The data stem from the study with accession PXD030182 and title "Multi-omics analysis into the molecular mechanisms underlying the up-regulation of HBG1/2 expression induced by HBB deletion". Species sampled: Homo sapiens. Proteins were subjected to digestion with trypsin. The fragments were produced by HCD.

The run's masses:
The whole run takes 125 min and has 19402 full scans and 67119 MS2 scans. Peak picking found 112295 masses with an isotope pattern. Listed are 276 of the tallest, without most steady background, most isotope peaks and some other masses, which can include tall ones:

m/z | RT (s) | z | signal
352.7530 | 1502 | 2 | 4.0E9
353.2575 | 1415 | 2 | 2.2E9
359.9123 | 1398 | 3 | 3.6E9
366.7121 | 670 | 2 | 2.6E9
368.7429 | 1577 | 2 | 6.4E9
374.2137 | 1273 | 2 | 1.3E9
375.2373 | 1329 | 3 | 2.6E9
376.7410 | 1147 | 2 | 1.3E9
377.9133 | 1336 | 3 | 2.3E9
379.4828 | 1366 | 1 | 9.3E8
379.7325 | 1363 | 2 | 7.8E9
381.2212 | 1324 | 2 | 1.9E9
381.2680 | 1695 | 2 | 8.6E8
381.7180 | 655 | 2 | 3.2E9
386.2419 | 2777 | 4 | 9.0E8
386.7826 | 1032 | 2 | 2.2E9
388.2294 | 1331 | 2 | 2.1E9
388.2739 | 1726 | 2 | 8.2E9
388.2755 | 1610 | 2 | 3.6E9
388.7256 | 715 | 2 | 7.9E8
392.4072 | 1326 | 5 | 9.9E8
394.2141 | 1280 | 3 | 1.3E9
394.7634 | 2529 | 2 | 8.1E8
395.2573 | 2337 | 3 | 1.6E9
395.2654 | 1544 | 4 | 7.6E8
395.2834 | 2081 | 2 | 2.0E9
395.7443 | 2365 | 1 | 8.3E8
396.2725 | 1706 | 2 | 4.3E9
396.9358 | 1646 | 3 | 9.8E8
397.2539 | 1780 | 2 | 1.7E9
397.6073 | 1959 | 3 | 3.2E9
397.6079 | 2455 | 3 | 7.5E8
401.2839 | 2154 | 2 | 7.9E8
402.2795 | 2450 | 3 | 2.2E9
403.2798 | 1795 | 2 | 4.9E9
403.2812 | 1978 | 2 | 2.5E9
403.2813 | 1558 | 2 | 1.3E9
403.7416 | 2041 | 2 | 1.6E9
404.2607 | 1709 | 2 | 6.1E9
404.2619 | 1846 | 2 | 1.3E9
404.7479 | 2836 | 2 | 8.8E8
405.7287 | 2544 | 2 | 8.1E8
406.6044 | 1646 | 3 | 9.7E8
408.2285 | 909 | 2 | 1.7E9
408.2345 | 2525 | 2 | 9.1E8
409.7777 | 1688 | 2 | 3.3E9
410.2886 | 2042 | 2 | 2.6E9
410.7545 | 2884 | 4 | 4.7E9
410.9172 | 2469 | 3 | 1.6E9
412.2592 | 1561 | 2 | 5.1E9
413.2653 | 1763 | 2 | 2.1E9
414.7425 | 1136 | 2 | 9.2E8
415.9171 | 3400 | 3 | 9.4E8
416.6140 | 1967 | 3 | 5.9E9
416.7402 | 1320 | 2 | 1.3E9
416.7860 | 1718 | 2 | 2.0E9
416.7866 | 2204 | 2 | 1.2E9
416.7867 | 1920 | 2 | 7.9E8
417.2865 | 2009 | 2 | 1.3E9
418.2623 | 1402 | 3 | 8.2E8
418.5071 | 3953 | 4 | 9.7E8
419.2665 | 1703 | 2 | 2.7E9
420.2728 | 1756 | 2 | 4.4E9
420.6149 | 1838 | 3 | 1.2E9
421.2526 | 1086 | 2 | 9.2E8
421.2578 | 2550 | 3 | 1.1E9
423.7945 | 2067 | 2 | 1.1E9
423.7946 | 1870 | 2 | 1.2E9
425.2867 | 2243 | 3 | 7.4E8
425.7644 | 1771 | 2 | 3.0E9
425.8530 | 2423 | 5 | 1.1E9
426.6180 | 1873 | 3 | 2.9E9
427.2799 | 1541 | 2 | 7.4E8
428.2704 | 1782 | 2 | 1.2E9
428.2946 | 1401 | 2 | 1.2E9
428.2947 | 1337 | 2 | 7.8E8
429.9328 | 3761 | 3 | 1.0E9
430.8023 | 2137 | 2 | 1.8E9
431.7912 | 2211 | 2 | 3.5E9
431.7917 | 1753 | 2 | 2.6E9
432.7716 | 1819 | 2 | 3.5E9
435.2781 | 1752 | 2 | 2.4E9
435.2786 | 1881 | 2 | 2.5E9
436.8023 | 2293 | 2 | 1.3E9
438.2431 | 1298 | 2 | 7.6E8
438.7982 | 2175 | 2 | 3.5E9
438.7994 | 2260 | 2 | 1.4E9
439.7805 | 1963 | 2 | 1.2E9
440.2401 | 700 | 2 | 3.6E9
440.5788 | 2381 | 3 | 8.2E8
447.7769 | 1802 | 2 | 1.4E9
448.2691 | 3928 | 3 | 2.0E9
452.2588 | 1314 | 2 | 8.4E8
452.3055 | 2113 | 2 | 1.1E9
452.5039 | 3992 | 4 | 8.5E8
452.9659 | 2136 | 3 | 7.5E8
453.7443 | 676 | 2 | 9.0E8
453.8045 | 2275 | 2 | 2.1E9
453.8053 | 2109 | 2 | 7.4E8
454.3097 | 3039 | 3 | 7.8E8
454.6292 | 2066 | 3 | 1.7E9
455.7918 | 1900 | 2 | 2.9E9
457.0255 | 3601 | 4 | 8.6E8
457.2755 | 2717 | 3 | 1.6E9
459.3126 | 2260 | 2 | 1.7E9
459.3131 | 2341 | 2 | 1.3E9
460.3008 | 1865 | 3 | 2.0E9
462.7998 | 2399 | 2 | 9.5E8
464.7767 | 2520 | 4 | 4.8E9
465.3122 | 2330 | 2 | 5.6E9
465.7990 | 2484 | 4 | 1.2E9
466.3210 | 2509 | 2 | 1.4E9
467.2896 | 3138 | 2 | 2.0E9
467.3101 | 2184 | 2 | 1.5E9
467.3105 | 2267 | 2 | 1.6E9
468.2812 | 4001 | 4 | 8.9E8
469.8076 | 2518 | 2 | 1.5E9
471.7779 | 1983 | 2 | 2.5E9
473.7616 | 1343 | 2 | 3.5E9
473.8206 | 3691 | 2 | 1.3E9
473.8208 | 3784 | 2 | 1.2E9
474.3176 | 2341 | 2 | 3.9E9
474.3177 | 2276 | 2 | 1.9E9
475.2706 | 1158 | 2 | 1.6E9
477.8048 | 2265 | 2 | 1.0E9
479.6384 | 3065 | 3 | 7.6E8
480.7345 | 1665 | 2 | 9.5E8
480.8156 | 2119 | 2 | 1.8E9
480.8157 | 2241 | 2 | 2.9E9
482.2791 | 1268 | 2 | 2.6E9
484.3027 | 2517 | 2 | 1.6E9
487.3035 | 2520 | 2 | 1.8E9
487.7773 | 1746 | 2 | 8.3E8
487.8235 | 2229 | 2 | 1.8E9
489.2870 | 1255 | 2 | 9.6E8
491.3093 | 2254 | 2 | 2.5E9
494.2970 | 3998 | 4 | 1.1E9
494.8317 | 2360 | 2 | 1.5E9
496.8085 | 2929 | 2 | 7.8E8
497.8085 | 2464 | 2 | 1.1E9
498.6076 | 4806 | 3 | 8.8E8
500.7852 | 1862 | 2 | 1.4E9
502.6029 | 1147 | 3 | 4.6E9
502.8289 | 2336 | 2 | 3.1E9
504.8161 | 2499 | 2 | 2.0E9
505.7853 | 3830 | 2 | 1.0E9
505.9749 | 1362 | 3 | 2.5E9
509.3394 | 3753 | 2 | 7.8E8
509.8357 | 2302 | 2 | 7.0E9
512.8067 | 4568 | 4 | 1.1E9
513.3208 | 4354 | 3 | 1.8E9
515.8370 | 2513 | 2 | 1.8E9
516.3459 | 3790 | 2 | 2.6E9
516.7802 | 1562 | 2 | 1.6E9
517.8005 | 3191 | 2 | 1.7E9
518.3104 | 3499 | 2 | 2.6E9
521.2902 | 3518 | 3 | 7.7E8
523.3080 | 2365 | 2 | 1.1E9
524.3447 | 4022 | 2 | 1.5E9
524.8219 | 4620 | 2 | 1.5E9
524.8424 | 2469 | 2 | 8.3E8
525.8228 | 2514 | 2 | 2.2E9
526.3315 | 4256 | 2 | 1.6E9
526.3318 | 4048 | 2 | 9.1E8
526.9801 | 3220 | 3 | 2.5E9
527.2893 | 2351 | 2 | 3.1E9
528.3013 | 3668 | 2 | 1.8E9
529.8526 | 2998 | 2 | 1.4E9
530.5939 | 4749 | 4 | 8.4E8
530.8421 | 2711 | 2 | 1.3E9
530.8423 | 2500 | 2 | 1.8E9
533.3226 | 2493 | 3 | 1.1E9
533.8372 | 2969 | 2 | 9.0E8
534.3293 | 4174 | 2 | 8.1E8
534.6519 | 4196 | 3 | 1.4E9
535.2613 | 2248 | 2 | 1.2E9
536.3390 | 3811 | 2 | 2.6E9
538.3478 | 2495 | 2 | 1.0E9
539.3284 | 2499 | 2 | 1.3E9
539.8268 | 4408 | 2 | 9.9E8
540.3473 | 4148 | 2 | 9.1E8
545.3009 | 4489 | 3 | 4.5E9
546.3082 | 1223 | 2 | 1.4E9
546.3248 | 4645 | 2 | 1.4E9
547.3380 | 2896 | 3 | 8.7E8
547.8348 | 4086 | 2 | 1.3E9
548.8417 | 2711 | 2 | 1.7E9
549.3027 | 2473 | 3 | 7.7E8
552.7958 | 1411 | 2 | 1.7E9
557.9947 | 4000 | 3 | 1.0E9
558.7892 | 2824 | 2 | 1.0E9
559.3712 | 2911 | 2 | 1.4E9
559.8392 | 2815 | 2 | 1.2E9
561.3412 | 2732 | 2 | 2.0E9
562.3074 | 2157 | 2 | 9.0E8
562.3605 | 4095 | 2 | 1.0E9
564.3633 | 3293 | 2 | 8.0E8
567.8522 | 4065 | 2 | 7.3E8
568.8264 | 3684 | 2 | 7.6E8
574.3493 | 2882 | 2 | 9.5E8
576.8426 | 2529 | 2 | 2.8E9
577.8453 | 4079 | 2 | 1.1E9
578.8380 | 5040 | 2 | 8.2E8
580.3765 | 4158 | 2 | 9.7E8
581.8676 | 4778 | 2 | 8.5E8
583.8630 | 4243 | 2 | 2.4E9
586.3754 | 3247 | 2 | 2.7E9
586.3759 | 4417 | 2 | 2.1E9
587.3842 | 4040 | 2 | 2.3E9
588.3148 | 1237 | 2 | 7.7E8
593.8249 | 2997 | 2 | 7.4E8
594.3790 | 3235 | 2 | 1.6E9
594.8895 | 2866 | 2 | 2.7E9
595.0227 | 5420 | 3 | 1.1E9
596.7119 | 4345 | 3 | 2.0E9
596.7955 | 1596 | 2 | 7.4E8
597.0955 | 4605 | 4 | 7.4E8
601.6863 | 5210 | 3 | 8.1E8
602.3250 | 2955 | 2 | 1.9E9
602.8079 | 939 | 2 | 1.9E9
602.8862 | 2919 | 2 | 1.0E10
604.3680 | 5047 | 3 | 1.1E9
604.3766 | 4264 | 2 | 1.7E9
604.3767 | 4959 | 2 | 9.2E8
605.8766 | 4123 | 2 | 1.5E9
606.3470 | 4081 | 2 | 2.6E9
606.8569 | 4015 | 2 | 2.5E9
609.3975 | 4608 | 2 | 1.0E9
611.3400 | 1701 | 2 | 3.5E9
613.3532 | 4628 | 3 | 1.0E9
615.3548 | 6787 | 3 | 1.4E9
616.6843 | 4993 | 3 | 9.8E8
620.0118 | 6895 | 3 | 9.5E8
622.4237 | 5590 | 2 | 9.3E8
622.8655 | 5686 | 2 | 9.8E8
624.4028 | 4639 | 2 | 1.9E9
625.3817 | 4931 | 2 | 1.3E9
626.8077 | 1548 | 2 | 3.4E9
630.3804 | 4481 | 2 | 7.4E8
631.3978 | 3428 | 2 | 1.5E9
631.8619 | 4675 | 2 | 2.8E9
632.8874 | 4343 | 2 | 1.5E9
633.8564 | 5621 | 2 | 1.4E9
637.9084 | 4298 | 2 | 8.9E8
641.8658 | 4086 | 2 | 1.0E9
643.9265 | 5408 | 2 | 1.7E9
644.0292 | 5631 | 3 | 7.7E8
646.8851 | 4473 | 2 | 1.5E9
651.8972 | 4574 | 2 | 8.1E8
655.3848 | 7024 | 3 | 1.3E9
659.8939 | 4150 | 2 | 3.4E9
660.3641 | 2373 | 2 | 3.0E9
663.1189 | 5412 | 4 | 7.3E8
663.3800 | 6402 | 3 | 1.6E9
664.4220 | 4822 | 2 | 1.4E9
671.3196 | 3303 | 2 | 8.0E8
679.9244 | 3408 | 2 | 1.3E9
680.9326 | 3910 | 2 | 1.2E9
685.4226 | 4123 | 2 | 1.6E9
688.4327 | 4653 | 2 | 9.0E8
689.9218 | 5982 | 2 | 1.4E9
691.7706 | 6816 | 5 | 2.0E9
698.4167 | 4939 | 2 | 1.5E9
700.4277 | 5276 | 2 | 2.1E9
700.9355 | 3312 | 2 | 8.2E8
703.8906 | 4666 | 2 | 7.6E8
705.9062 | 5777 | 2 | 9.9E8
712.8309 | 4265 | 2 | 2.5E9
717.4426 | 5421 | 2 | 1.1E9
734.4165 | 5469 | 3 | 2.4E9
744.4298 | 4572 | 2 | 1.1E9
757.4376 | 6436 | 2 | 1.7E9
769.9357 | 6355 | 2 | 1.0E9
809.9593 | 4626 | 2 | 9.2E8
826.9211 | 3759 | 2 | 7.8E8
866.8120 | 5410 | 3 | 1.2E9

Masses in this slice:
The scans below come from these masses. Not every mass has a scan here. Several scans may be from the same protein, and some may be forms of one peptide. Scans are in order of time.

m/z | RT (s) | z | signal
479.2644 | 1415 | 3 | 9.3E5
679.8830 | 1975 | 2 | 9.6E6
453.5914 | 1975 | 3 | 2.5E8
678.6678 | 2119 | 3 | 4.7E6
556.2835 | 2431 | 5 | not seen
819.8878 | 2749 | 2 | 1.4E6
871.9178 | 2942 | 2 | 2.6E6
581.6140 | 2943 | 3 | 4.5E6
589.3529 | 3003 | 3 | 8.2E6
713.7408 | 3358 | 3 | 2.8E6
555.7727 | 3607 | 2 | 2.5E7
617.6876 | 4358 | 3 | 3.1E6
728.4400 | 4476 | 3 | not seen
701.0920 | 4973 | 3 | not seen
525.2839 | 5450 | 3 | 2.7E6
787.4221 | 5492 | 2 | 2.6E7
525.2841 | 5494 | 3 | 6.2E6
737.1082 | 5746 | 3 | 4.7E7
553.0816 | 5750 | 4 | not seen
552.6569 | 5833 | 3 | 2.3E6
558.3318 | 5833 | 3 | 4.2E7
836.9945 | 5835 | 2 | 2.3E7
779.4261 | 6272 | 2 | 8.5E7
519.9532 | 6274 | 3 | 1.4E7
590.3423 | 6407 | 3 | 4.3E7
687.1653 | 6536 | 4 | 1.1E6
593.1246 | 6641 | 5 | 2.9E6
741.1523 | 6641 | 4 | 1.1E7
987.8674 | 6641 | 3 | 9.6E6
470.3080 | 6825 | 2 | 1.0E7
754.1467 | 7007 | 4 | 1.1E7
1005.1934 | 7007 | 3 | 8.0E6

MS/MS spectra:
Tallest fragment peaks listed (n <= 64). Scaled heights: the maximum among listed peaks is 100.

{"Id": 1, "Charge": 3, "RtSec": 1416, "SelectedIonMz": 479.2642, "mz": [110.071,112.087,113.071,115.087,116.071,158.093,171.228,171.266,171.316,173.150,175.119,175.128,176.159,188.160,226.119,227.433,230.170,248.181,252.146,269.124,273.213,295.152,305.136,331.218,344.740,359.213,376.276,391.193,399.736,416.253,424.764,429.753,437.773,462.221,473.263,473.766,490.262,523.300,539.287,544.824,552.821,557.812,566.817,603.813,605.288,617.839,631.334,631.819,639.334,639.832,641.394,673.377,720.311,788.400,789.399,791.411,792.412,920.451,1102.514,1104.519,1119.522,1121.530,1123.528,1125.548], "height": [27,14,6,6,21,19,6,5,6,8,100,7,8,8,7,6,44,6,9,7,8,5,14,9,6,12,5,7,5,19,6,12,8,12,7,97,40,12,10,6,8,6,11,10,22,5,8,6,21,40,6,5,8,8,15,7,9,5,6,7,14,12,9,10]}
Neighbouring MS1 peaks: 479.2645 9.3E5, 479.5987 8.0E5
Proposed peptide: [TMT6plex]-EK[TMT6plex]DDVSER
Estimated confidence: 99%
Not ruled out: none
From: THAP domain-containing protein 1 (THAP1, Q9NVV9)
Annotated peaks:
112.087  R-NH3 immonium
158.093  y1-NH3
175.119  y1
230.170  cleaved tag
331.218  a1
359.213  b1
391.193  y3
416.253  b3(2+)
473.263  prec-H2O(3+)
473.766  b4(2+)
490.262  y4
523.300  b5(2+)
539.287  y7(2+)
557.812  b6-H2O(2+)
566.817  b6(2+)
605.288  y5
631.334  b7(2+)
720.311  y6

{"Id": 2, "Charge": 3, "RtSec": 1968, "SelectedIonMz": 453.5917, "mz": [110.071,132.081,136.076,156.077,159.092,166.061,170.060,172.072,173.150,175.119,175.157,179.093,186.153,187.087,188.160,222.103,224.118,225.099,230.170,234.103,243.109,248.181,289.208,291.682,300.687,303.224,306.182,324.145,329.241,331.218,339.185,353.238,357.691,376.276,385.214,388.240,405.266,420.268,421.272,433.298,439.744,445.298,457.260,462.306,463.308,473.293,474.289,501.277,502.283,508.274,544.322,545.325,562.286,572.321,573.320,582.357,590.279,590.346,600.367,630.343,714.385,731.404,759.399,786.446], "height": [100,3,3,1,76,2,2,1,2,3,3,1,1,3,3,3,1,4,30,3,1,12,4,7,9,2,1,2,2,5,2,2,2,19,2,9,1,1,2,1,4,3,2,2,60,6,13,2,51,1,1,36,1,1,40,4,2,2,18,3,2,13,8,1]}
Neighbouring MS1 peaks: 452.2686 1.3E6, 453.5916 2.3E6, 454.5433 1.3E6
Proposed peptide: [TMT6plex]-TGNAWHSK[TMT6plex]
Estimated confidence: 99%
Not ruled out: none
From: Poly [ADP-ribose] polymerase 1 (PARP1, P09874)
Annotated peaks:
110.071  H immonium
159.092  W immonium
172.072  internal GN
225.099  internal HS
230.170  cleaved tag
243.109  internal GNA
291.682  y3-H2O(2+)
300.687  y3(2+)
303.224  a1
324.145  internal WH
331.218  b1
376.276  y1
385.214  y4-NH3(2+)
388.240  b2
445.298  y2-H2O
463.308  y2
474.289  a3
502.283  b3
545.325  a4
573.320  b4
582.357  y3-H2O
600.367  y3
731.404  a5
759.399  b5
786.446  y4

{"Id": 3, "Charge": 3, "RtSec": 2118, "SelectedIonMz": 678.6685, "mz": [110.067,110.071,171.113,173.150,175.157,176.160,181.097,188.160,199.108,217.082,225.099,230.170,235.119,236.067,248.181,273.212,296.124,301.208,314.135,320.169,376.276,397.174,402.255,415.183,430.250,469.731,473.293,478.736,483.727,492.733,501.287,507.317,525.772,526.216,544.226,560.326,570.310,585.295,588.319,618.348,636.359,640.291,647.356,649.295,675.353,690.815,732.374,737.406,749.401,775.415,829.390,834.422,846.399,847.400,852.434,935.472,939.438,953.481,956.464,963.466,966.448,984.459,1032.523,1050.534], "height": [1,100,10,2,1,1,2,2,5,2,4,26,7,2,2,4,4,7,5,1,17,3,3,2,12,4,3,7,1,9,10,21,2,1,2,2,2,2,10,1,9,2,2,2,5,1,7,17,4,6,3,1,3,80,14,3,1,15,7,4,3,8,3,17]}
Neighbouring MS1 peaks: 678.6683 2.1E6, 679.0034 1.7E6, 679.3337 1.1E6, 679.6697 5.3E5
Proposed peptide: [TMT6plex]-AEASSGDHPTDTEMK[TMT6plex]
Estimated confidence: 99%
Not ruled out: none
From: Peptidyl-prolyl cis-trans isomerase FKBP4 (FKBP4, Q02790)
Annotated peaks:
110.071  H immonium
171.113  internal PT-CO
181.097  internal PT-H2O
199.108  internal PT
217.082  internal TD
230.170  cleaved tag
235.119  internal HP
273.212  a1
296.124  internal PTD-H2O
301.208  b1
314.135  internal PTD
376.276  y1
402.255  a2
415.183  internal PTDT
430.250  b2
473.293  a3
483.727  b8-H2O(2+)
492.733  b8(2+)
501.287  b3
507.317  y2
525.772  y7(2+)
544.226  internal PTDTE
560.326  a4
570.310  b4-H2O
585.295  y8-H2O(2+)
588.319  b4
618.348  y3-H2O
636.359  y3
640.291  b11-H2O(2+)
647.356  a5
649.295  b11(2+)
675.353  b5
690.815  b12-H2O(2+)
732.374  b6
737.406  y4
829.390  b7-H2O
834.422  y5-H2O
847.400  b7
852.434  y5
935.472  y6-H2O
953.481  y6
956.464  a8
966.448  b8-H2O
984.459  b8
1032.523  y7-H2O
1050.534  y7

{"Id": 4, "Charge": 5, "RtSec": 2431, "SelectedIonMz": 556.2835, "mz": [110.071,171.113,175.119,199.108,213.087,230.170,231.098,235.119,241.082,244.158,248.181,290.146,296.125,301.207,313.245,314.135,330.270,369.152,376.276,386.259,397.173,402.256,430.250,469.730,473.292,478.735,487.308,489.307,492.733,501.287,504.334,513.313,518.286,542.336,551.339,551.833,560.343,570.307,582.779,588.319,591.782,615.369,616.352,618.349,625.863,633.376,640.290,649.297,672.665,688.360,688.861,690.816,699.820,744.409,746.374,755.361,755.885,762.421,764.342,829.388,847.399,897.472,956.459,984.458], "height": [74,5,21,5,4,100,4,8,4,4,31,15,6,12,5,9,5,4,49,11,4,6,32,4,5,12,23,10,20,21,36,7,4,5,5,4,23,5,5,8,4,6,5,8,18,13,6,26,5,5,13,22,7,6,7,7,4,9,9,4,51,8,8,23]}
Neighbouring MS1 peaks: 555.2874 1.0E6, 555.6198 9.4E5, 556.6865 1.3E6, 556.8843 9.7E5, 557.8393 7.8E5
Against scan 3, this peptide measures about 743.40 Da heavier. Recurring here: that scan's b2, b3, b4, b7, b8, b8(2+), b11(2+) and y1. Shifted by that mass, divided by the ion's charge: scan 3's y7(2+) to 897.472 (y11(2+) here).
Proposed peptide: [TMT6plex]-AEASSGDHPTDTEMK[TMT6plex]EEQK[TMT6plex]
Estimated confidence: 99%
Not ruled out: none
From: Peptidyl-prolyl cis-trans isomerase FKBP4 (FKBP4, Q02790)
Annotated peaks:
110.071  H immonium
171.113  internal PT-CO
199.108  internal PT
213.087  internal TE-H2O
230.170  cleaved tag
231.098  internal TE
235.119  internal HP
244.158  y2-NH3(2+)
296.125  internal PTD-H2O
301.207  b1
314.135  internal PTD
376.276  y1
402.256  a2
430.250  b2
473.292  a3
487.308  y2-NH3
489.307  internal MK[TMT6plex]
492.733  b8(2+)
501.287  b3
504.334  y2
551.339  y5-H2O(2+)
551.833  y5-NH3(2+)
560.343  y5(2+)
570.307  b4-H2O
582.779  b10-H2O(2+)
588.319  b4
591.782  b10(2+)
615.369  y3-H2O
616.352  y3-NH3
618.349  internal EMK[TMT6plex]
625.863  y6(2+)
633.376  y3
640.290  b11-H2O(2+)
649.297  b11(2+)
672.665  b15(3+)
690.816  b12-H2O(2+)
699.820  b12(2+)
744.409  y4-H2O
762.421  y4
764.342  b13(2+)
829.388  b7-H2O
847.399  b7
897.472  y11(2+)
956.459  a8
984.458  b8

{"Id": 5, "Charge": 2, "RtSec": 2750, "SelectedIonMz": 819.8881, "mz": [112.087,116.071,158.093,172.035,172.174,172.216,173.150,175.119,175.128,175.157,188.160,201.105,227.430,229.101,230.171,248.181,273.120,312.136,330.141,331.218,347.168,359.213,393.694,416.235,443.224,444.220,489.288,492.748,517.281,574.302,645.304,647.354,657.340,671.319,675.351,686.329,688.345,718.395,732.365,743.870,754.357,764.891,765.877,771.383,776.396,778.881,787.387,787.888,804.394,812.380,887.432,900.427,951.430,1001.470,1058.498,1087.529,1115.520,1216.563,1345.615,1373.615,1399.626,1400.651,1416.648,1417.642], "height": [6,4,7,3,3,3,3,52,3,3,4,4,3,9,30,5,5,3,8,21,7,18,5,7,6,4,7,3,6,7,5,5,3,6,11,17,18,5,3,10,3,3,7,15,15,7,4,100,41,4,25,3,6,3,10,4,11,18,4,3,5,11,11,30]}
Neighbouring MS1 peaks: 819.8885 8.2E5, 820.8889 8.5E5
Proposed peptide: [TMT6plex]-EGTGTEM[Oxidation]PMIGDR
Estimated confidence: 99%
Not ruled out: none
From: Peptidyl-prolyl cis-trans isomerase FKBP4 (FKBP4, Q02790)
Annotated peaks:
112.087  R-NH3 immonium
158.093  y1-NH3
175.119  y1
230.171  cleaved tag
273.120  y2-NH3
330.141  y3-NH3
331.218  a1
347.168  y3
359.213  b1
416.235  b2
443.224  y4-NH3
489.288  a3
517.281  b3
574.302  b4
647.354  a5
657.340  b5-H2O
671.319  y6-NH3
675.351  b5
688.345  y6
771.383  y7-CH4SO
776.396  a6
787.888  prec-CH4SO(2+)
804.394  b6
887.432  b7-CH4SO
900.427  y8-CH4SO
951.430  b7
1001.470  y9-CH4SO
1058.498  y10-CH4SO
1115.520  b9-CH4SO
1216.563  y12-CH4SO
1400.651  b12-CH4SO

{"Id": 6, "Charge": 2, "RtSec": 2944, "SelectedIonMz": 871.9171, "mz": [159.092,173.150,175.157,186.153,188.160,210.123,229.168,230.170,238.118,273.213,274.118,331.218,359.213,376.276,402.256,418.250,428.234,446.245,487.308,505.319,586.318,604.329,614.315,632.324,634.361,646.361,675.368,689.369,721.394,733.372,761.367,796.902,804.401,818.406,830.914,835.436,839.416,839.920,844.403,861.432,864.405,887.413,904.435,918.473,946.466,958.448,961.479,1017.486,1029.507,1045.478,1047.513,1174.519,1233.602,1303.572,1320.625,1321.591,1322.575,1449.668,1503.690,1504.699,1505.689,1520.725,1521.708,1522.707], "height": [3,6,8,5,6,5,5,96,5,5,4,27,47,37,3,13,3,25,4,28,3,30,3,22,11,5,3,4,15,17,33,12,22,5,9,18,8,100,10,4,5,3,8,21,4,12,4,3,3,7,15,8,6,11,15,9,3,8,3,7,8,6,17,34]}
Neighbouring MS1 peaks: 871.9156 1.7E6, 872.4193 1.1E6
Proposed peptide: [TMT6plex]-ESWEM[Oxidation]NSEEK[TMT6plex]
Estimated confidence: 99%
Not ruled out: none
From: Peptidyl-prolyl cis-trans isomerase FKBP4 (FKBP4, Q02790)
Annotated peaks:
159.092  W immonium
230.170  cleaved tag
331.218  a1
359.213  b1
376.276  y1
418.250  a2
428.234  b2-H2O
446.245  b2
487.308  y2-H2O
505.319  y2
604.329  a3
614.315  b3-H2O
632.324  b3
634.361  y3
721.394  y4
733.372  a4
761.367  b4
818.406  y5-NH3
835.436  y5
839.920  prec-CH4SO(2+)
844.403  b5-CH4SO
918.473  y6-CH4SO
958.448  b6-CH4SO
1045.478  b7-CH4SO
1047.513  y7-CH4SO
1174.519  b8-CH4SO
1233.602  y8-CH4SO
1303.572  b9-CH4SO
1320.625  y9-CH4SO

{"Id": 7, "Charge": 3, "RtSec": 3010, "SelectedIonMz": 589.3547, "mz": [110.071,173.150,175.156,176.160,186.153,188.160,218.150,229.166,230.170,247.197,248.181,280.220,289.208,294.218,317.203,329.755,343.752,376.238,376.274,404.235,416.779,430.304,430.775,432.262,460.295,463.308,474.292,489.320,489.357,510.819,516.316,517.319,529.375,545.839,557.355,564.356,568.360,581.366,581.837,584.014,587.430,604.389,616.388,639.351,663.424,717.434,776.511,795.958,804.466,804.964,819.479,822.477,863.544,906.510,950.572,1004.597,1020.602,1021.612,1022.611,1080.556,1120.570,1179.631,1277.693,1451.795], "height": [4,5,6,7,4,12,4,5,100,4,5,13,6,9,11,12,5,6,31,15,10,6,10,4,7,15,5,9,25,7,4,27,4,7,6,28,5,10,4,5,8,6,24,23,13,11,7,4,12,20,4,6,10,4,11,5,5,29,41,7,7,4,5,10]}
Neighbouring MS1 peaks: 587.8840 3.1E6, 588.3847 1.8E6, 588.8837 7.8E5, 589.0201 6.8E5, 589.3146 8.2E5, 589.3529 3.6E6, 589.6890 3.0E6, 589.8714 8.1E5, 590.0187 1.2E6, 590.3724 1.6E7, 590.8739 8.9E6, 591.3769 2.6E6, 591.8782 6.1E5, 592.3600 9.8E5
Proposed peptide: [+229.1629]-K[+229.1629]VC[+71.0371]STNDLK[+229.1629]
Estimated confidence: 90%
Not ruled out: none
From: Poly [ADP-ribose] polymerase 1 (PARP1, P09874)
Annotated peaks:
230.170  cleaved tag
294.218  b1(2+)
343.752  b2(2+)
376.274  y1
430.775  b3(2+)
474.292  b4(2+)
489.357  y2
581.837  b6(2+)
587.430  b1
604.389  y3
639.351  b7(2+)
819.479  y5
906.510  y6
1080.556  y7
1179.631  y8
1277.693  b7

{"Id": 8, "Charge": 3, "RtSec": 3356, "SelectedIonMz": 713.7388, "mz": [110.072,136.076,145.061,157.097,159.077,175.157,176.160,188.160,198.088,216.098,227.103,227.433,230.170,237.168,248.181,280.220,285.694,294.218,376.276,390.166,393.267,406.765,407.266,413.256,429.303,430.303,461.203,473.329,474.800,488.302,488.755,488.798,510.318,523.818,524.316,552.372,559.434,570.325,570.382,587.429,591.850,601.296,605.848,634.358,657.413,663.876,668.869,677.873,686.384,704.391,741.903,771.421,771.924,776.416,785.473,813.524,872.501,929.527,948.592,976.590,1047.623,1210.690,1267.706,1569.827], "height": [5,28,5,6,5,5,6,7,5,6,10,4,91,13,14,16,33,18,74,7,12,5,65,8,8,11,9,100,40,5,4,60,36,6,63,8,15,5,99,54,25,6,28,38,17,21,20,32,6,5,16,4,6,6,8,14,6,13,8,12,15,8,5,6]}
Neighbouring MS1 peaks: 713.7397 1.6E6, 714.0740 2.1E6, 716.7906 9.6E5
Proposed peptide: [TMT6plex]-K[TMT6plex]PEYAYGSAGSPPK[TMT6plex]
Estimated confidence: 99%
Not ruled out: none
From: Peptidyl-prolyl cis-trans isomerase FKBP4 (FKBP4, Q02790)
Annotated peaks:
136.076  Y immonium
145.061  internal GS
159.077  internal SA
198.088  internal GSA-H2O
216.098  internal GSA
227.103  internal PE
230.170  cleaved tag
237.168  y2(2+)
285.694  y3(2+)
294.218  b1(2+)
376.276  y1
390.166  internal PEY
407.266  b3(2+)
461.203  internal PEYA
473.329  y2
488.798  b4(2+)
524.316  b5(2+)
552.372  y3-H2O
559.434  a1
570.382  y3
587.429  b1
605.848  b6(2+)
634.358  b7(2+)
657.413  y4
668.869  b8-H2O(2+)
677.873  b8(2+)
704.391  b9-H2O(2+)
741.903  b10(2+)
776.416  b11-H2O(2+)
785.473  y6
813.524  b3
872.501  y7
929.527  y8
948.592  a4
976.590  b4
1047.623  b5
1210.690  b6
1267.706  b7
1569.827  b11

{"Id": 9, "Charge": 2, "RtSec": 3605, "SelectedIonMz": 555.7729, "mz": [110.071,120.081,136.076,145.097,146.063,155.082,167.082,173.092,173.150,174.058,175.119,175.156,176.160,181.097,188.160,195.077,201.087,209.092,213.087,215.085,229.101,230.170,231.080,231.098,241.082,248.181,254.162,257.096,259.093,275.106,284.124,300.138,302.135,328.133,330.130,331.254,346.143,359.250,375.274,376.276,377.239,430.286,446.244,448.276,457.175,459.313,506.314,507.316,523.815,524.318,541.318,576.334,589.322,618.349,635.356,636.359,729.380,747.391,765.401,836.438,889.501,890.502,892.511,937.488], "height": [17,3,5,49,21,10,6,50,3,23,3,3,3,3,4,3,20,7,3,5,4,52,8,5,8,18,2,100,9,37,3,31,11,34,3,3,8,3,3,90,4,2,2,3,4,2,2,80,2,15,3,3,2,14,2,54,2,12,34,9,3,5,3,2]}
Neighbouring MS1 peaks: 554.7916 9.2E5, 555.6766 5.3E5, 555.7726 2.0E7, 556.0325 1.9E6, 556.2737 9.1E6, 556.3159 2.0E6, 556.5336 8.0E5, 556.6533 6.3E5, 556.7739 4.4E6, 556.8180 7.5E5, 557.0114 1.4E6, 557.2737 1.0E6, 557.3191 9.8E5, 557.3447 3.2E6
Proposed peptide: [Acetyl]-MTAEEMK[TMT6plex]
Estimated confidence: 99%
Not ruled out: none
From: Peptidyl-prolyl cis-trans isomerase FKBP4 (FKBP4, Q02790)
Annotated peaks:
145.097  internal TA-CO
146.063  a1
155.082  internal TA-H2O
173.092  internal TA
174.058  b1
201.087  internal AE
230.170  cleaved tag
231.098  internal EE-CO
241.082  internal EE-H2O
257.096  b2-H2O
259.093  internal EE
275.106  b2
284.124  internal TAE-H2O
302.135  internal TAE
328.133  b3-H2O
330.130  internal AEE
346.143  b3
359.250  y1-NH3
376.276  y1
457.175  b4-H2O
507.316  y2
618.349  y3-H2O
636.359  y3
747.391  y4-H2O
765.401  y4
836.438  y5
937.488  y6

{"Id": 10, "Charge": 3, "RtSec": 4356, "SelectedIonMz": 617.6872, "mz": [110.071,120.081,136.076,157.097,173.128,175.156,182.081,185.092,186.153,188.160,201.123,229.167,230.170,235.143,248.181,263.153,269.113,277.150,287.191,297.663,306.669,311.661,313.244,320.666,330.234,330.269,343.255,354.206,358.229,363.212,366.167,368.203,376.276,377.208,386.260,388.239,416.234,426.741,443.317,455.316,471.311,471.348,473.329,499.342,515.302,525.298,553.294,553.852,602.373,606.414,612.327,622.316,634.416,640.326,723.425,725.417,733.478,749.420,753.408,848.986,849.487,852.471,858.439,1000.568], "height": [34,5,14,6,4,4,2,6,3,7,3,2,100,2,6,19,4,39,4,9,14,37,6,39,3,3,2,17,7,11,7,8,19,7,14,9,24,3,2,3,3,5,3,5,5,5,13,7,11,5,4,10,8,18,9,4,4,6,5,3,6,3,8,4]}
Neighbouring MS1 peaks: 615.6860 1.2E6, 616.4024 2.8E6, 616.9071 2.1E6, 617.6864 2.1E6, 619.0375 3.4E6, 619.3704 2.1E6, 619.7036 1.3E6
Proposed peptide: [TMT6plex]-GEHSIVYLK[TMT6plex]PSY
Estimated confidence: 99%
Not ruled out: none
From: Peptidyl-prolyl cis-trans isomerase FKBP4 (FKBP4, Q02790)
Annotated peaks:
110.071  H immonium
136.076  Y immonium
157.097  internal PS-CO
173.128  internal SI-CO
182.081  y1
185.092  internal PS
201.123  internal SI
230.170  cleaved tag
269.113  y2
277.150  b3(2+)
287.191  b1
311.661  b4-H2O(2+)
320.666  b4(2+)
366.167  y3
368.203  b5-H2O(2+)
377.208  b5(2+)
388.239  a2
416.234  b2
426.741  b6(2+)
455.316  internal K[TMT6plex]P
471.348  internal LK[TMT6plex]
525.298  a3
553.294  b3
612.327  a4
622.316  b4-H2O
634.416  internal YLK[TMT6plex]
640.326  b4
723.425  y4
725.417  a5
733.478  internal VYLK[TMT6plex]
753.408  b5
852.471  b6

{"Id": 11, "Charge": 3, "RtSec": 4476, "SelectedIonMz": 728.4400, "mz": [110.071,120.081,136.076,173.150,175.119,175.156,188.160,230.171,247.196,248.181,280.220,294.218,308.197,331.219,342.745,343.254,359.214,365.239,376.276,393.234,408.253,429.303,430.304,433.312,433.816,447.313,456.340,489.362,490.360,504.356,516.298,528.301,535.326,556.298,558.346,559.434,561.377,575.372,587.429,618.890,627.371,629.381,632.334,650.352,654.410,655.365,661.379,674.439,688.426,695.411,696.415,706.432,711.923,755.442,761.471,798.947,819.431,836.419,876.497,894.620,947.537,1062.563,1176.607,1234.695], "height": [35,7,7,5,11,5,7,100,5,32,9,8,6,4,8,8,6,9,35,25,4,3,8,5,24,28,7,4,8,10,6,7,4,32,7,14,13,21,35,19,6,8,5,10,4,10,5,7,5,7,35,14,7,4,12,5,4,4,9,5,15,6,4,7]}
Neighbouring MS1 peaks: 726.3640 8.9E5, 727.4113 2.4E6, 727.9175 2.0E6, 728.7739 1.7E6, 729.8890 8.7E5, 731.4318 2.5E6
Proposed peptide: [TMT6plex]-K[TMT6plex]PPLLNN[Deamidated]ADSVQAK[TMT6plex]
Estimated confidence: 99%
Not ruled out: none
From: Poly [ADP-ribose] polymerase 1 (PARP1, P09874)
Annotated peaks:
230.171  cleaved tag
294.218  b1(2+)
308.197  internal PPL
342.745  b2(2+)
376.276  y1
429.303  y2-H2O
447.313  y2
504.356  b5(2+)
535.326  internal PPLLN
558.346  y3-NH3
559.434  a1
561.377  b6(2+)
575.372  y3
587.429  b1
618.890  b7(2+)
650.352  internal PPLLNN[Deamidated]
654.410  b8(2+)
674.439  y4
711.923  b9(2+)
755.442  b10(2+)
761.471  y5
798.947  y13(2+)
876.497  y6
894.620  b4
947.537  y7
1062.563  y8
1176.607  y9

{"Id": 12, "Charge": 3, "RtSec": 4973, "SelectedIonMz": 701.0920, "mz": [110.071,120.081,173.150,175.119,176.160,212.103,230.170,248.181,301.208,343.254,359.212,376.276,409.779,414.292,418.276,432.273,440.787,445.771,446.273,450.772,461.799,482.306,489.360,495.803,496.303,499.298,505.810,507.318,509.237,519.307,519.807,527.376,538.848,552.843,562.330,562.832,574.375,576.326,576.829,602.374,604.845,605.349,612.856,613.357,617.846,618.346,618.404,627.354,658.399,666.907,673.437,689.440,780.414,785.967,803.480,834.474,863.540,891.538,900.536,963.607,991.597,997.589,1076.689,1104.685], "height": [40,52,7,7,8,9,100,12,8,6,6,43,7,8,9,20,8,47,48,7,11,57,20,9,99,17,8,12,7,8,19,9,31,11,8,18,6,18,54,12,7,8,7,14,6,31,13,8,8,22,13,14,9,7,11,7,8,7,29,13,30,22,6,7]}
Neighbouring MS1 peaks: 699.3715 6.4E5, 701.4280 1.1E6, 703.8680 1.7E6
Proposed peptide: [TMT6plex]-EK[TMT6plex]FQIPPNAELK[TMT6plex]
Estimated confidence: 99%
Not ruled out: none
From: Peptidyl-prolyl cis-trans isomerase FKBP4 (FKBP4, Q02790)
Annotated peaks:
120.081  F immonium
230.170  cleaved tag
359.212  b1
376.276  y1
432.273  b3(2+)
450.772  y6(2+)
489.360  y2
496.303  b4(2+)
499.298  y7(2+)
509.237  internal PPNAE
552.843  b5(2+)
618.404  y3
689.440  y4
803.480  y5
863.540  b3
900.536  y6
963.607  a4
991.597  b4
997.589  y7
1076.689  a5
1104.685  b5

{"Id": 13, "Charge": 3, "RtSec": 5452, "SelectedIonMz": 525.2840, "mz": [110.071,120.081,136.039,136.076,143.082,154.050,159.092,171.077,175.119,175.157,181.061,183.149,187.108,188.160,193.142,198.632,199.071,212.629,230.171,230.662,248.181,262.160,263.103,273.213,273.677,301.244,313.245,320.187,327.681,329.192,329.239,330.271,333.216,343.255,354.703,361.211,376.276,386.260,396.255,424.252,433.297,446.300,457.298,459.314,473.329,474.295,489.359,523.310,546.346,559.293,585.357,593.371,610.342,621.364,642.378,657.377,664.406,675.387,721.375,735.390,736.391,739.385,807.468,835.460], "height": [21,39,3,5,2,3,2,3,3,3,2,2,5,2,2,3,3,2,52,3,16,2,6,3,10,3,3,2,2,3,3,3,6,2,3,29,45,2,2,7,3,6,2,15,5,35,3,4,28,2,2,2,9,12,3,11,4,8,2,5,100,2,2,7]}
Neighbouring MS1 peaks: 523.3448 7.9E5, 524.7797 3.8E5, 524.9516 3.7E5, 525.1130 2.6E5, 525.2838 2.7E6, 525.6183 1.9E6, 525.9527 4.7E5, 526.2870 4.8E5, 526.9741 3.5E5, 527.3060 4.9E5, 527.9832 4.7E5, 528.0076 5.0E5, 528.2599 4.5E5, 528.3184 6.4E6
Proposed peptide: [TMT6plex]-MIFDVESM[Oxidation]K[TMT6plex]
Estimated confidence: 99%
Not ruled out: none
From: Poly [ADP-ribose] polymerase 1 (PARP1, P09874)
Annotated peaks:
120.081  F immonium
230.171  cleaved tag
262.160  y2(2+)
263.103  internal FD
333.216  a1
361.211  b1
376.276  y1
446.300  a2
459.314  y2-CH4SO
474.295  b2
523.310  y2
546.346  y3-CH4SO
593.371  a3
610.342  y3
621.364  b3
675.387  y4-CH4SO
721.375  y4-H2O
736.391  b4
739.385  y4
807.468  a5
835.460  b5

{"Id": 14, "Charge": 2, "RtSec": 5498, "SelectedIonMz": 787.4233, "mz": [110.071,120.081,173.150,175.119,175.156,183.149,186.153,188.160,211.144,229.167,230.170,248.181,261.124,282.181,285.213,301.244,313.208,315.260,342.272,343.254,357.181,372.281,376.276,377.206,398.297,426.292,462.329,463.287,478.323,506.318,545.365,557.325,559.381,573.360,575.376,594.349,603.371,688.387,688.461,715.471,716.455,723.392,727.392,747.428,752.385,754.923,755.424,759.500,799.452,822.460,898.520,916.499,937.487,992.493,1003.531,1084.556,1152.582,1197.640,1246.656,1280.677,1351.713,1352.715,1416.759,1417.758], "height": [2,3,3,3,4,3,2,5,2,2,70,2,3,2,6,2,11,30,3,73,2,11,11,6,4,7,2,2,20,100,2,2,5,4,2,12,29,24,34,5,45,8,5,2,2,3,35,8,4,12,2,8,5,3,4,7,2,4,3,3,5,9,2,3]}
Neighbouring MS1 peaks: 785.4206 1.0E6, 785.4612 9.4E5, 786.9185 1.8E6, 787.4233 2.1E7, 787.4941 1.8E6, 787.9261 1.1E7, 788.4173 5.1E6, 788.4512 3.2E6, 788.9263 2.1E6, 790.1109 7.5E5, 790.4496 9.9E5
Proposed peptide: [TMT6plex]-M[Oxidation]IFDVESMK[TMT6plex]
Estimated confidence: 90%
Not ruled out: none
From: Poly [ADP-ribose] polymerase 1 (PARP1, P09874)
Annotated peaks:
120.081  F immonium
230.170  cleaved tag
376.276  y1
377.206  b1
426.292  b2-CH4SO
573.360  b3-CH4SO
594.349  y3
688.387  b4-CH4SO
723.392  y4
752.385  b4
755.424  prec-CH4SO(2+)
822.460  y5
916.499  b6-CH4SO
937.487  y6
1003.531  b7-CH4SO
1084.556  y7
1197.640  y8

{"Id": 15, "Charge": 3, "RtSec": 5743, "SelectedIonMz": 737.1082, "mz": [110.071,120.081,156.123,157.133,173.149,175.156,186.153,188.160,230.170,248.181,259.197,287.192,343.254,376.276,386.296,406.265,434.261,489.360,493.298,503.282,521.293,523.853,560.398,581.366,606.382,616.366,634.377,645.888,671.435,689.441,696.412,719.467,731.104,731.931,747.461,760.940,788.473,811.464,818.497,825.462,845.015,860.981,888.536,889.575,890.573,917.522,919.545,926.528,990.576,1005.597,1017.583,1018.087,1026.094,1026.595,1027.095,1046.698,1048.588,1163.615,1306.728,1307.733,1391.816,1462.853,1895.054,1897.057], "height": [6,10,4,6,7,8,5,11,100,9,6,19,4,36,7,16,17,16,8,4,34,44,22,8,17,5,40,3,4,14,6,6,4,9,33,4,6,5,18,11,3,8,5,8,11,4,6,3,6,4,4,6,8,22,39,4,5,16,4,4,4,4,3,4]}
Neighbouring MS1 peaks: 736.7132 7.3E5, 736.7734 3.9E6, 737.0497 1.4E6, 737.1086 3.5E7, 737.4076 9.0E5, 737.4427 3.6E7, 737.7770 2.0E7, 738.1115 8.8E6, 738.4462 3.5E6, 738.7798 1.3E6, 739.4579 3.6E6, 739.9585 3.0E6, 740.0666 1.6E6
Proposed peptide: [TMT6plex]-GFSLLATEDK[TMT6plex]EALK[TMT6plex]
Estimated confidence: 99%
Not ruled out: none
From: Poly [ADP-ribose] polymerase 1 (PARP1, P09874)
Annotated peaks:
120.081  F immonium
230.170  cleaved tag
259.197  a1
287.192  b1
376.276  y1
406.265  a2
434.261  b2
489.360  y2
493.298  a3
503.282  b3-H2O
521.293  b3
523.853  y5(2+)
560.398  y3
581.366  y6(2+)
606.382  a4
616.366  b4-H2O
634.377  b4
645.888  y7(2+)
671.435  y4-H2O
689.441  y4
696.412  y8(2+)
719.467  a5
731.104  prec-H2O(3+)
731.931  y9(2+)
747.461  b5
760.940  b10(2+)
788.473  y10(2+)
818.497  b6
825.462  b11(2+)
845.015  y11(2+)
860.981  b12(2+)
888.536  y12(2+)
917.522  b13(2+)
919.545  b7
1046.698  y5
1048.588  b8
1163.615  b9
1391.816  y8
1462.853  y9

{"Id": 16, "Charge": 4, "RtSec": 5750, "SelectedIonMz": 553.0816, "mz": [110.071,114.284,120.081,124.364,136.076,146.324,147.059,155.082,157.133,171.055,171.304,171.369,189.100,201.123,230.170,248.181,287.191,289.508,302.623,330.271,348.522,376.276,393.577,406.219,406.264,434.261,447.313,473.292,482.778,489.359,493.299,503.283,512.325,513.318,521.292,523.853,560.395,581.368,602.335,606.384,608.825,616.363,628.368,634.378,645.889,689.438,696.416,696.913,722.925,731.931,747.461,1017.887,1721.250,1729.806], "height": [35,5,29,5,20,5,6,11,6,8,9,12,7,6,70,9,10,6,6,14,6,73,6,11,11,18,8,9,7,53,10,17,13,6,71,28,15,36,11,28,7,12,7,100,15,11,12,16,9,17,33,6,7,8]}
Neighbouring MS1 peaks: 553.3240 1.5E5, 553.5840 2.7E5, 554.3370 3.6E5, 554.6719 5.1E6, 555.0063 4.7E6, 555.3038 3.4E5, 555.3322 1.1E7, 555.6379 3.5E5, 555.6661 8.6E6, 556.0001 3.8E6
Same neutral mass as scan 15, at another charge and at about the same time. Recurring here: that scan's y2, y3, y4, y5(2+), y6(2+), y7(2+), y8(2+) and y9(2+).
Proposed peptide: [TMT6plex]-GFSLLATEDK[TMT6plex]EALK[TMT6plex]
Estimated confidence: 99%
Not ruled out: none
From: Poly [ADP-ribose] polymerase 1 (PARP1, P09874)
Annotated peaks:
120.081  F immonium
201.123  internal SL
230.170  cleaved tag
287.191  b1
376.276  y1
406.264  a2
434.261  b2
473.292  internal DK[TMT6plex]
489.359  y2
493.299  a3
503.283  b3-H2O
521.292  b3
523.853  y5(2+)
560.395  y3
581.368  y6(2+)
602.335  internal EDK[TMT6plex]
606.384  a4
616.363  b4-H2O
634.378  b4
645.889  y7(2+)
689.438  y4
696.416  y8(2+)
696.913  y8(2+) 13C
722.925  y9-H2O(2+)
731.931  y9(2+)
747.461  b5

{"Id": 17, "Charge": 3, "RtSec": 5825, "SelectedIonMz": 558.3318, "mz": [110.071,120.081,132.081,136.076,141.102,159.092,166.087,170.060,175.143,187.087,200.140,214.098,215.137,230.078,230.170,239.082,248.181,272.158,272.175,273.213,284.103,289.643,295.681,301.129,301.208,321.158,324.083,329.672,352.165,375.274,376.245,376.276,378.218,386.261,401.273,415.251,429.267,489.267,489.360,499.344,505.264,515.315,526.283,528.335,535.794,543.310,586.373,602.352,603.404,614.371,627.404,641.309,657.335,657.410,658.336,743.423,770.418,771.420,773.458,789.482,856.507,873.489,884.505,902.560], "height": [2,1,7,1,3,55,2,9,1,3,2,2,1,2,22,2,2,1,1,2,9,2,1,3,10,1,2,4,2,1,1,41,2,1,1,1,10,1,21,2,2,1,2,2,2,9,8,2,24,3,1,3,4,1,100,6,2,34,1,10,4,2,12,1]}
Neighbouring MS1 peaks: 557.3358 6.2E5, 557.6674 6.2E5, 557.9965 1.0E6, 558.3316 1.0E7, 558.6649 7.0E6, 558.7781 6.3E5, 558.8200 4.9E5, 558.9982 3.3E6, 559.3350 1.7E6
Proposed peptide: [TMT6plex]-AQNDLIWNIK[TMT6plex]
Estimated confidence: 99%
Not ruled out: none
From: Poly [ADP-ribose] polymerase 1 (PARP1, P09874)
Annotated peaks:
159.092  W immonium
230.078  internal ND
230.170  cleaved tag
273.213  a1
301.129  internal WN
301.208  b1
376.276  y1
401.273  a2
429.267  b2
489.360  y2
515.315  a3
526.283  b3-NH3
543.310  b3
586.373  y3-NH3
603.404  y3
641.309  b4-NH3
658.336  b4
743.423  a5
771.420  b5
789.482  y4
856.507  a6
884.505  b6
902.560  y5

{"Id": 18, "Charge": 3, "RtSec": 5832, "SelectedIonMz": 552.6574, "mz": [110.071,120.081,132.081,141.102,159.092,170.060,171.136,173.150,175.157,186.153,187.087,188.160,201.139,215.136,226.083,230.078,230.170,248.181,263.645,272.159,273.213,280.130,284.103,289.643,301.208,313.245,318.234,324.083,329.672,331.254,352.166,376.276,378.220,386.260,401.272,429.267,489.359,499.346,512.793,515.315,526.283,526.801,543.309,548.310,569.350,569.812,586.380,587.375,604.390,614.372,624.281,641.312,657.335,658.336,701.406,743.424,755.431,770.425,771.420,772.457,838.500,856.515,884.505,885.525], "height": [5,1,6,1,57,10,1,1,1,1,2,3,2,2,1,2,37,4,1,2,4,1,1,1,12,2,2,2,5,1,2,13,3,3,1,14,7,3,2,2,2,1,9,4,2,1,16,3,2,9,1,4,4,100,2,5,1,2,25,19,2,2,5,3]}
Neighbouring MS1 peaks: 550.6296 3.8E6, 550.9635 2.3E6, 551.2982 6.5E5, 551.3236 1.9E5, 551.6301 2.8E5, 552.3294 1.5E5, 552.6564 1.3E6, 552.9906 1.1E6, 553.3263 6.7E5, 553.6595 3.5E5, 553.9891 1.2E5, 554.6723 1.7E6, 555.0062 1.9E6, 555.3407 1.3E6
Compared with scan 17, this peptide measures about 17.02 Da lighter. Recurring here: scan 17's b1, b2, b3, b4, b5, b6, y1 and y2. Moved by the same mass: scan 17's y3 to 586.380, y4 to 772.457.
Proposed peptide: [TMT6plex]-AQNDLIWN[Ammonia-loss]IK[TMT6plex]
Estimated confidence: 75%
Not ruled out: none
From: Poly [ADP-ribose] polymerase 1 (PARP1, P09874), if the peptide is right
Annotated peaks:
159.092  W immonium
230.078  internal ND
230.170  cleaved tag
273.213  a1
284.103  internal WN[Ammonia-loss]
301.208  b1
376.276  y1
378.220  y4-NH3(2+)
401.272  a2
429.267  b2
489.359  y2
515.315  a3
526.283  b3-NH3
543.309  b3
569.350  y3-NH3
586.380  y3
641.312  b4-NH3
658.336  b4
743.424  a5
755.431  y4-NH3
771.420  b5
772.457  y4
856.515  a6
884.505  b6

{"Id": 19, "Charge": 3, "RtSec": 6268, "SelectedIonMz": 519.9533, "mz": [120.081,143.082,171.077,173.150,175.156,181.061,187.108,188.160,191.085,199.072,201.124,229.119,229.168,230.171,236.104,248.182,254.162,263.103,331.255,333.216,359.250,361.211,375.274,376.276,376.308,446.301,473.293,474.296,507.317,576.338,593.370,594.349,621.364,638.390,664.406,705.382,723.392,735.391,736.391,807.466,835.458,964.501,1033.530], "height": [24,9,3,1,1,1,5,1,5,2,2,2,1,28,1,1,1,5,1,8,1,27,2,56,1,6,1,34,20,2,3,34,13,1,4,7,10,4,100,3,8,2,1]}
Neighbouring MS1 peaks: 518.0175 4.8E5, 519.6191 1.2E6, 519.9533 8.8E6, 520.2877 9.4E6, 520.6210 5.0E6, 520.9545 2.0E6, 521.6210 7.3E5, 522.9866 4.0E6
Compared with scan 13, this peptide measures about 15.99 Da lighter. The peaks in common include that scan's b1, b2, b3, b4, b5 and y1. Shifted by that mass, divided by the ion's charge: scan 13's y2 to 507.317, y2(2+) to 254.162, y3 to 594.349, y4 to 723.392.
Proposed peptide: [TMT6plex]-MIFDVESMK[TMT6plex]
Estimated confidence: 99%
Not ruled out: none
From: Poly [ADP-ribose] polymerase 1 (PARP1, P09874)
Annotated peaks:
120.081  F immonium
201.124  internal VE-CO
229.119  internal VE
230.171  cleaved tag
254.162  y2(2+)
263.103  internal FD
333.216  a1
359.250  y1-NH3
361.211  b1
376.276  y1
446.301  a2
474.296  b2
507.317  y2
576.338  y3-H2O
593.370  a3
594.349  y3
621.364  b3
705.382  y4-H2O
723.392  y4
736.391  b4
807.466  a5
835.458  b5
964.501  b6
1033.530  b7-H2O

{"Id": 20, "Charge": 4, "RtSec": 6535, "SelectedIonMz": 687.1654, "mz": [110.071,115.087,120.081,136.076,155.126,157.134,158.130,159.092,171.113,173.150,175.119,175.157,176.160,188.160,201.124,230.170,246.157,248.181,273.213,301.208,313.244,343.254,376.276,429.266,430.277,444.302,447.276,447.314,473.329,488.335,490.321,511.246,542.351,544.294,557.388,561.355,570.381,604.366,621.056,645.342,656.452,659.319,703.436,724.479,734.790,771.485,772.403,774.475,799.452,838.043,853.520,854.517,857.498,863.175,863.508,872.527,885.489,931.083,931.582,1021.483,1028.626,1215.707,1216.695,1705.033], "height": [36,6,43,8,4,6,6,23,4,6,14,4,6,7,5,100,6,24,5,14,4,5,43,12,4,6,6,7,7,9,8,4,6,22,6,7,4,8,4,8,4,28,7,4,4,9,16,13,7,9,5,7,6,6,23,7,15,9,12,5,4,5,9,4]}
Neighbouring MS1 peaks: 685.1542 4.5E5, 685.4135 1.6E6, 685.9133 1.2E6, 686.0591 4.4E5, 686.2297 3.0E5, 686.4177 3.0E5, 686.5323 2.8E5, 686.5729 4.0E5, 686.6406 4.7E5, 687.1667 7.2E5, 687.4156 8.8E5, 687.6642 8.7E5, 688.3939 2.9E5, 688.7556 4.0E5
Relative to scan 17, the neutral mass is about 1072.66 Da heavier. The peaks in common include that scan's b1, b2 and y1.
Proposed peptide: [TMT6plex]-AQN[Deamidated]DLIWNIK[TMT6plex]DELK[TMT6plex]K[TMT6plex]
Estimated confidence: 99%
Not ruled out: none
From: Poly [ADP-ribose] polymerase 1 (PARP1, P09874)
Annotated peaks:
159.092  W immonium
230.170  cleaved tag
273.213  a1
301.208  b1
376.276  y1
429.266  b2
488.335  y4(2+)
544.294  b3
621.056  y9(3+)
659.319  b4
724.479  y6(2+)
734.790  y12(3+)
772.403  b5
838.043  y8(2+)
857.498  a6
885.489  b6
931.083  y9(2+)
931.582  y9(2+) 13C

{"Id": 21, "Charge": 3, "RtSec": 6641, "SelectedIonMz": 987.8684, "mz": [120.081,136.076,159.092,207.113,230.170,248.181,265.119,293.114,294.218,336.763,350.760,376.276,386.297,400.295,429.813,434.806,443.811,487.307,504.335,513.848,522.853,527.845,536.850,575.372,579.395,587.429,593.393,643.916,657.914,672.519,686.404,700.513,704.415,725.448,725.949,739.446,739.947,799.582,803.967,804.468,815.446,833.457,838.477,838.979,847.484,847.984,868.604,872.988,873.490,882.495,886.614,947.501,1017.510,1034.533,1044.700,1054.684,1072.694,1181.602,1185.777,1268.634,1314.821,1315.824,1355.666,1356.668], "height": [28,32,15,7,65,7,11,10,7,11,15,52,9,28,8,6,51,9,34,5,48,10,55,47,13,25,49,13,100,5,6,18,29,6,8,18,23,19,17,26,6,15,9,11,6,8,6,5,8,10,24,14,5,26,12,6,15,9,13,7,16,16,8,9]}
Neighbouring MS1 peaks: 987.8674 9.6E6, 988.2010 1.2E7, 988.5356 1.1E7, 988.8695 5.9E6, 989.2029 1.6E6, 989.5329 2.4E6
Proposed peptide: [TMT6plex]-K[TMT6plex]IVSWLEYESSFSNEEAQK[TMT6plex]
Estimated confidence: 99%
Not ruled out: none
From: Peptidyl-prolyl cis-trans isomerase FKBP4 (FKBP4, Q02790)
Annotated peaks:
120.081  F immonium
136.076  Y immonium
159.092  W immonium
230.170  cleaved tag
265.119  internal EY-CO
293.114  internal EY
294.218  b1(2+)
350.760  b2(2+)
376.276  y1
400.295  b3(2+)
434.806  b4-H2O(2+)
443.811  b4(2+)
487.307  y2-NH3
504.335  y2
527.845  b5-H2O(2+)
536.850  b5(2+)
575.372  y3
587.429  b1
593.393  b6(2+)
657.914  b7(2+)
672.519  a2
686.404  y4-H2O
700.513  b2
704.415  y4
739.446  b8(2+)
739.947  b8(2+) 13C
799.582  b3
803.967  b9(2+)
804.468  b9(2+) 13C
815.446  y5-H2O
833.457  y5
838.477  b10-H2O(2+)
838.979  b10-H2O(2+) 13C
847.484  b10(2+)
847.984  b10(2+) 13C
868.604  b4-H2O
886.614  b4
947.501  y6
1017.510  y7-NH3
1034.533  y7
1044.700  a5
1054.684  b5-H2O
1072.694  b5
1181.602  y8
1185.777  b6
1268.634  y9
1314.821  b7
1315.824  b7 13C
1355.666  y10
1356.668  y10 13C

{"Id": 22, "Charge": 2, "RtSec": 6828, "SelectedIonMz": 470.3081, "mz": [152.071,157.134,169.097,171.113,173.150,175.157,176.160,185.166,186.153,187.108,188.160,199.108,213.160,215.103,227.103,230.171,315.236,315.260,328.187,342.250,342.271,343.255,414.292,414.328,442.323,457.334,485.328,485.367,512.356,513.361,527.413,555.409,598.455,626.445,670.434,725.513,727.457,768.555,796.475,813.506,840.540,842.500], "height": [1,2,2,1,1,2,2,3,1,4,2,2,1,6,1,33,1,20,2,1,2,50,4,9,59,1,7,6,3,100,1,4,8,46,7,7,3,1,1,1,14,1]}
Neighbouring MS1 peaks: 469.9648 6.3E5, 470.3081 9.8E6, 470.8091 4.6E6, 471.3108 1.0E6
Proposed peptide: none found

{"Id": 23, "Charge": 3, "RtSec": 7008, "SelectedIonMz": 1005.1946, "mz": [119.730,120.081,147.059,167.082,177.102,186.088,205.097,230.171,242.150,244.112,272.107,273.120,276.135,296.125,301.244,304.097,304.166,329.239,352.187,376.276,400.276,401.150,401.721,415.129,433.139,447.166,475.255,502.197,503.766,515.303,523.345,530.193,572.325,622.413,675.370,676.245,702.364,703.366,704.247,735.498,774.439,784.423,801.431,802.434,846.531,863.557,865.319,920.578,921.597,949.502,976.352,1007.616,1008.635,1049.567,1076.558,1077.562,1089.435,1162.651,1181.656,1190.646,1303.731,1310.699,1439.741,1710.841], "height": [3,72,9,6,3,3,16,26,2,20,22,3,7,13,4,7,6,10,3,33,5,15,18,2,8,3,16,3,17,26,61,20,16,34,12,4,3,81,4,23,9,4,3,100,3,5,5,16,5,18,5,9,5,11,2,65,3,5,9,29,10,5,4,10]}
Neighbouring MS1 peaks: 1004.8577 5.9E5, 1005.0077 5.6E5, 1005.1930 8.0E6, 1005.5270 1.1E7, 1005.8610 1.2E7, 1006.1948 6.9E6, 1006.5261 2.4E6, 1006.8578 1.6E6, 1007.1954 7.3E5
Proposed peptide: [+229.1629]-VADGMVFGALLPC[+71.0371]EEC[+71.0371]SGQLVFK[+229.1629]
Estimated confidence: 90%
Not ruled out: none
From: Poly [ADP-ribose] polymerase 1 (PARP1, P09874)
Annotated peaks:
120.081  F immonium
177.102  internal FG-CO
186.088  internal GQ
205.097  internal FG
230.171  cleaved tag
242.150  internal QL
244.112  internal PC[+71.0371]-CO
272.107  internal PC[+71.0371]
273.120  internal SGQ
276.135  internal FGA
301.244  a1
304.097  internal C[+71.0371]E
304.166  internal VFG
329.239  b1
376.276  y1
400.276  b2
401.150  internal PC[+71.0371]E
415.129  internal C[+71.0371]EE-H2O
433.139  internal C[+71.0371]EE
447.166  internal C[+71.0371]SGQ
515.303  b3
523.345  y2
530.193  internal PC[+71.0371]EE
572.325  b4
622.413  y3
675.370  a5
703.366  b5
735.498  y4
774.439  a6
784.423  b6-H2O
802.434  b6
846.531  y5-NH3
863.557  y5
920.578  y6
949.502  b7
1007.616  y7
1049.567  a9
1077.562  b9
1162.651  a10
1181.656  y8
1190.646  b10
1303.731  b11
1310.699  y9
1439.741  y10
1710.841  y12

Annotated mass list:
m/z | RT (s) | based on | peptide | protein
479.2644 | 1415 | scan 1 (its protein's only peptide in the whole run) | [TMT6plex]-EK[TMT6plex]DDVSER | THAP1 (rests on one peptide)
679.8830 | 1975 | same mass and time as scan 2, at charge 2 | [TMT6plex]-TGNAWHSK[TMT6plex] | PARP1
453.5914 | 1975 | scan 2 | [TMT6plex]-TGNAWHSK[TMT6plex] | PARP1
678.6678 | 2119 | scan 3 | [TMT6plex]-AEASSGDHPTDTEMK[TMT6plex] | FKBP4
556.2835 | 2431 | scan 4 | [TMT6plex]-AEASSGDHPTDTEMK[TMT6plex]EEQK[TMT6plex] | FKBP4
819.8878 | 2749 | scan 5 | [TMT6plex]-EGTGTEM[Oxidation]PMIGDR | FKBP4
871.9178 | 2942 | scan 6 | [TMT6plex]-ESWEM[Oxidation]NSEEK[TMT6plex] | FKBP4
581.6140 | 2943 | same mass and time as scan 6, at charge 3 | [TMT6plex]-ESWEM[Oxidation]NSEEK[TMT6plex] | FKBP4
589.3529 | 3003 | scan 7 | [+229.1629]-K[+229.1629]VC[+71.0371]STNDLK[+229.1629] | PARP1
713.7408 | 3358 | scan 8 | [TMT6plex]-K[TMT6plex]PEYAYGSAGSPPK[TMT6plex] | FKBP4
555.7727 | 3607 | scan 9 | [Acetyl]-MTAEEMK[TMT6plex] | FKBP4
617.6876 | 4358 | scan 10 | [TMT6plex]-GEHSIVYLK[TMT6plex]PSY | FKBP4
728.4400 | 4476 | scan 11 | [TMT6plex]-K[TMT6plex]PPLLNN[Deamidated]ADSVQAK[TMT6plex] | PARP1
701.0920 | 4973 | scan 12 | [TMT6plex]-EK[TMT6plex]FQIPPNAELK[TMT6plex] | FKBP4
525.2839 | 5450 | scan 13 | [TMT6plex]-MIFDVESM[Oxidation]K[TMT6plex] | PARP1
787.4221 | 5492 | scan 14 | [TMT6plex]-M[Oxidation]IFDVESMK[TMT6plex] | PARP1
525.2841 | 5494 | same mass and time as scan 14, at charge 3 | [TMT6plex]-M[Oxidation]IFDVESMK[TMT6plex] | PARP1
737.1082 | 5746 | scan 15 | [TMT6plex]-GFSLLATEDK[TMT6plex]EALK[TMT6plex] | PARP1
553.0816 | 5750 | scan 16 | [TMT6plex]-GFSLLATEDK[TMT6plex]EALK[TMT6plex] | PARP1
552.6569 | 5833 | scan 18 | [TMT6plex]-AQNDLIWN[Ammonia-loss]IK[TMT6plex] (uncertain) | PARP1, if the peptide is right
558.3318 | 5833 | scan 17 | [TMT6plex]-AQNDLIWNIK[TMT6plex] | PARP1
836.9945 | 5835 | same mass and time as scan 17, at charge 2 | [TMT6plex]-AQNDLIWNIK[TMT6plex] | PARP1
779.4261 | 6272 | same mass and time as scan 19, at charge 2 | [TMT6plex]-MIFDVESMK[TMT6plex] | PARP1
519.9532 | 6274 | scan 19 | [TMT6plex]-MIFDVESMK[TMT6plex] | PARP1
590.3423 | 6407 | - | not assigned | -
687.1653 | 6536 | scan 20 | [TMT6plex]-AQN[Deamidated]DLIWNIK[TMT6plex]DELK[TMT6plex]K[TMT6plex] | PARP1
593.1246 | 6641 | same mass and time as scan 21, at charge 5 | [TMT6plex]-K[TMT6plex]IVSWLEYESSFSNEEAQK[TMT6plex] | FKBP4
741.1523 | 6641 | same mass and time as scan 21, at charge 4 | [TMT6plex]-K[TMT6plex]IVSWLEYESSFSNEEAQK[TMT6plex] | FKBP4
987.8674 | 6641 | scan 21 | [TMT6plex]-K[TMT6plex]IVSWLEYESSFSNEEAQK[TMT6plex] | FKBP4
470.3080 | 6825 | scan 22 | not assigned | -
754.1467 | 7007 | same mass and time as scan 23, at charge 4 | [+229.1629]-VADGMVFGALLPC[+71.0371]EEC[+71.0371]SGQLVFK[+229.1629] | PARP1
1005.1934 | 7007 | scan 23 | [+229.1629]-VADGMVFGALLPC[+71.0371]EEC[+71.0371]SGQLVFK[+229.1629] | PARP1

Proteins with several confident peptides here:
- Scans 2, 7, 11, 13, 14, 15, 16, 17, 19, 20 and 23: 8 peptides of Poly [ADP-ribose] polymerase 1 (PARP1, P09874). These scans cover residues 183-196, 240-262, 283-305, 622-629, 675-683 and 748-761 of its 1014 residues. Scan 18 may belong here too.
- Scans 3, 4, 5, 6, 8, 9, 10, 12 and 21: 9 peptides of Peptidyl-prolyl cis-trans isomerase FKBP4 (FKBP4, Q02790). These scans cover residues 1-7, 40-52, 108-121, 214-225, 233-244, 257-266, 295-313 and 427-445 of its 459 residues.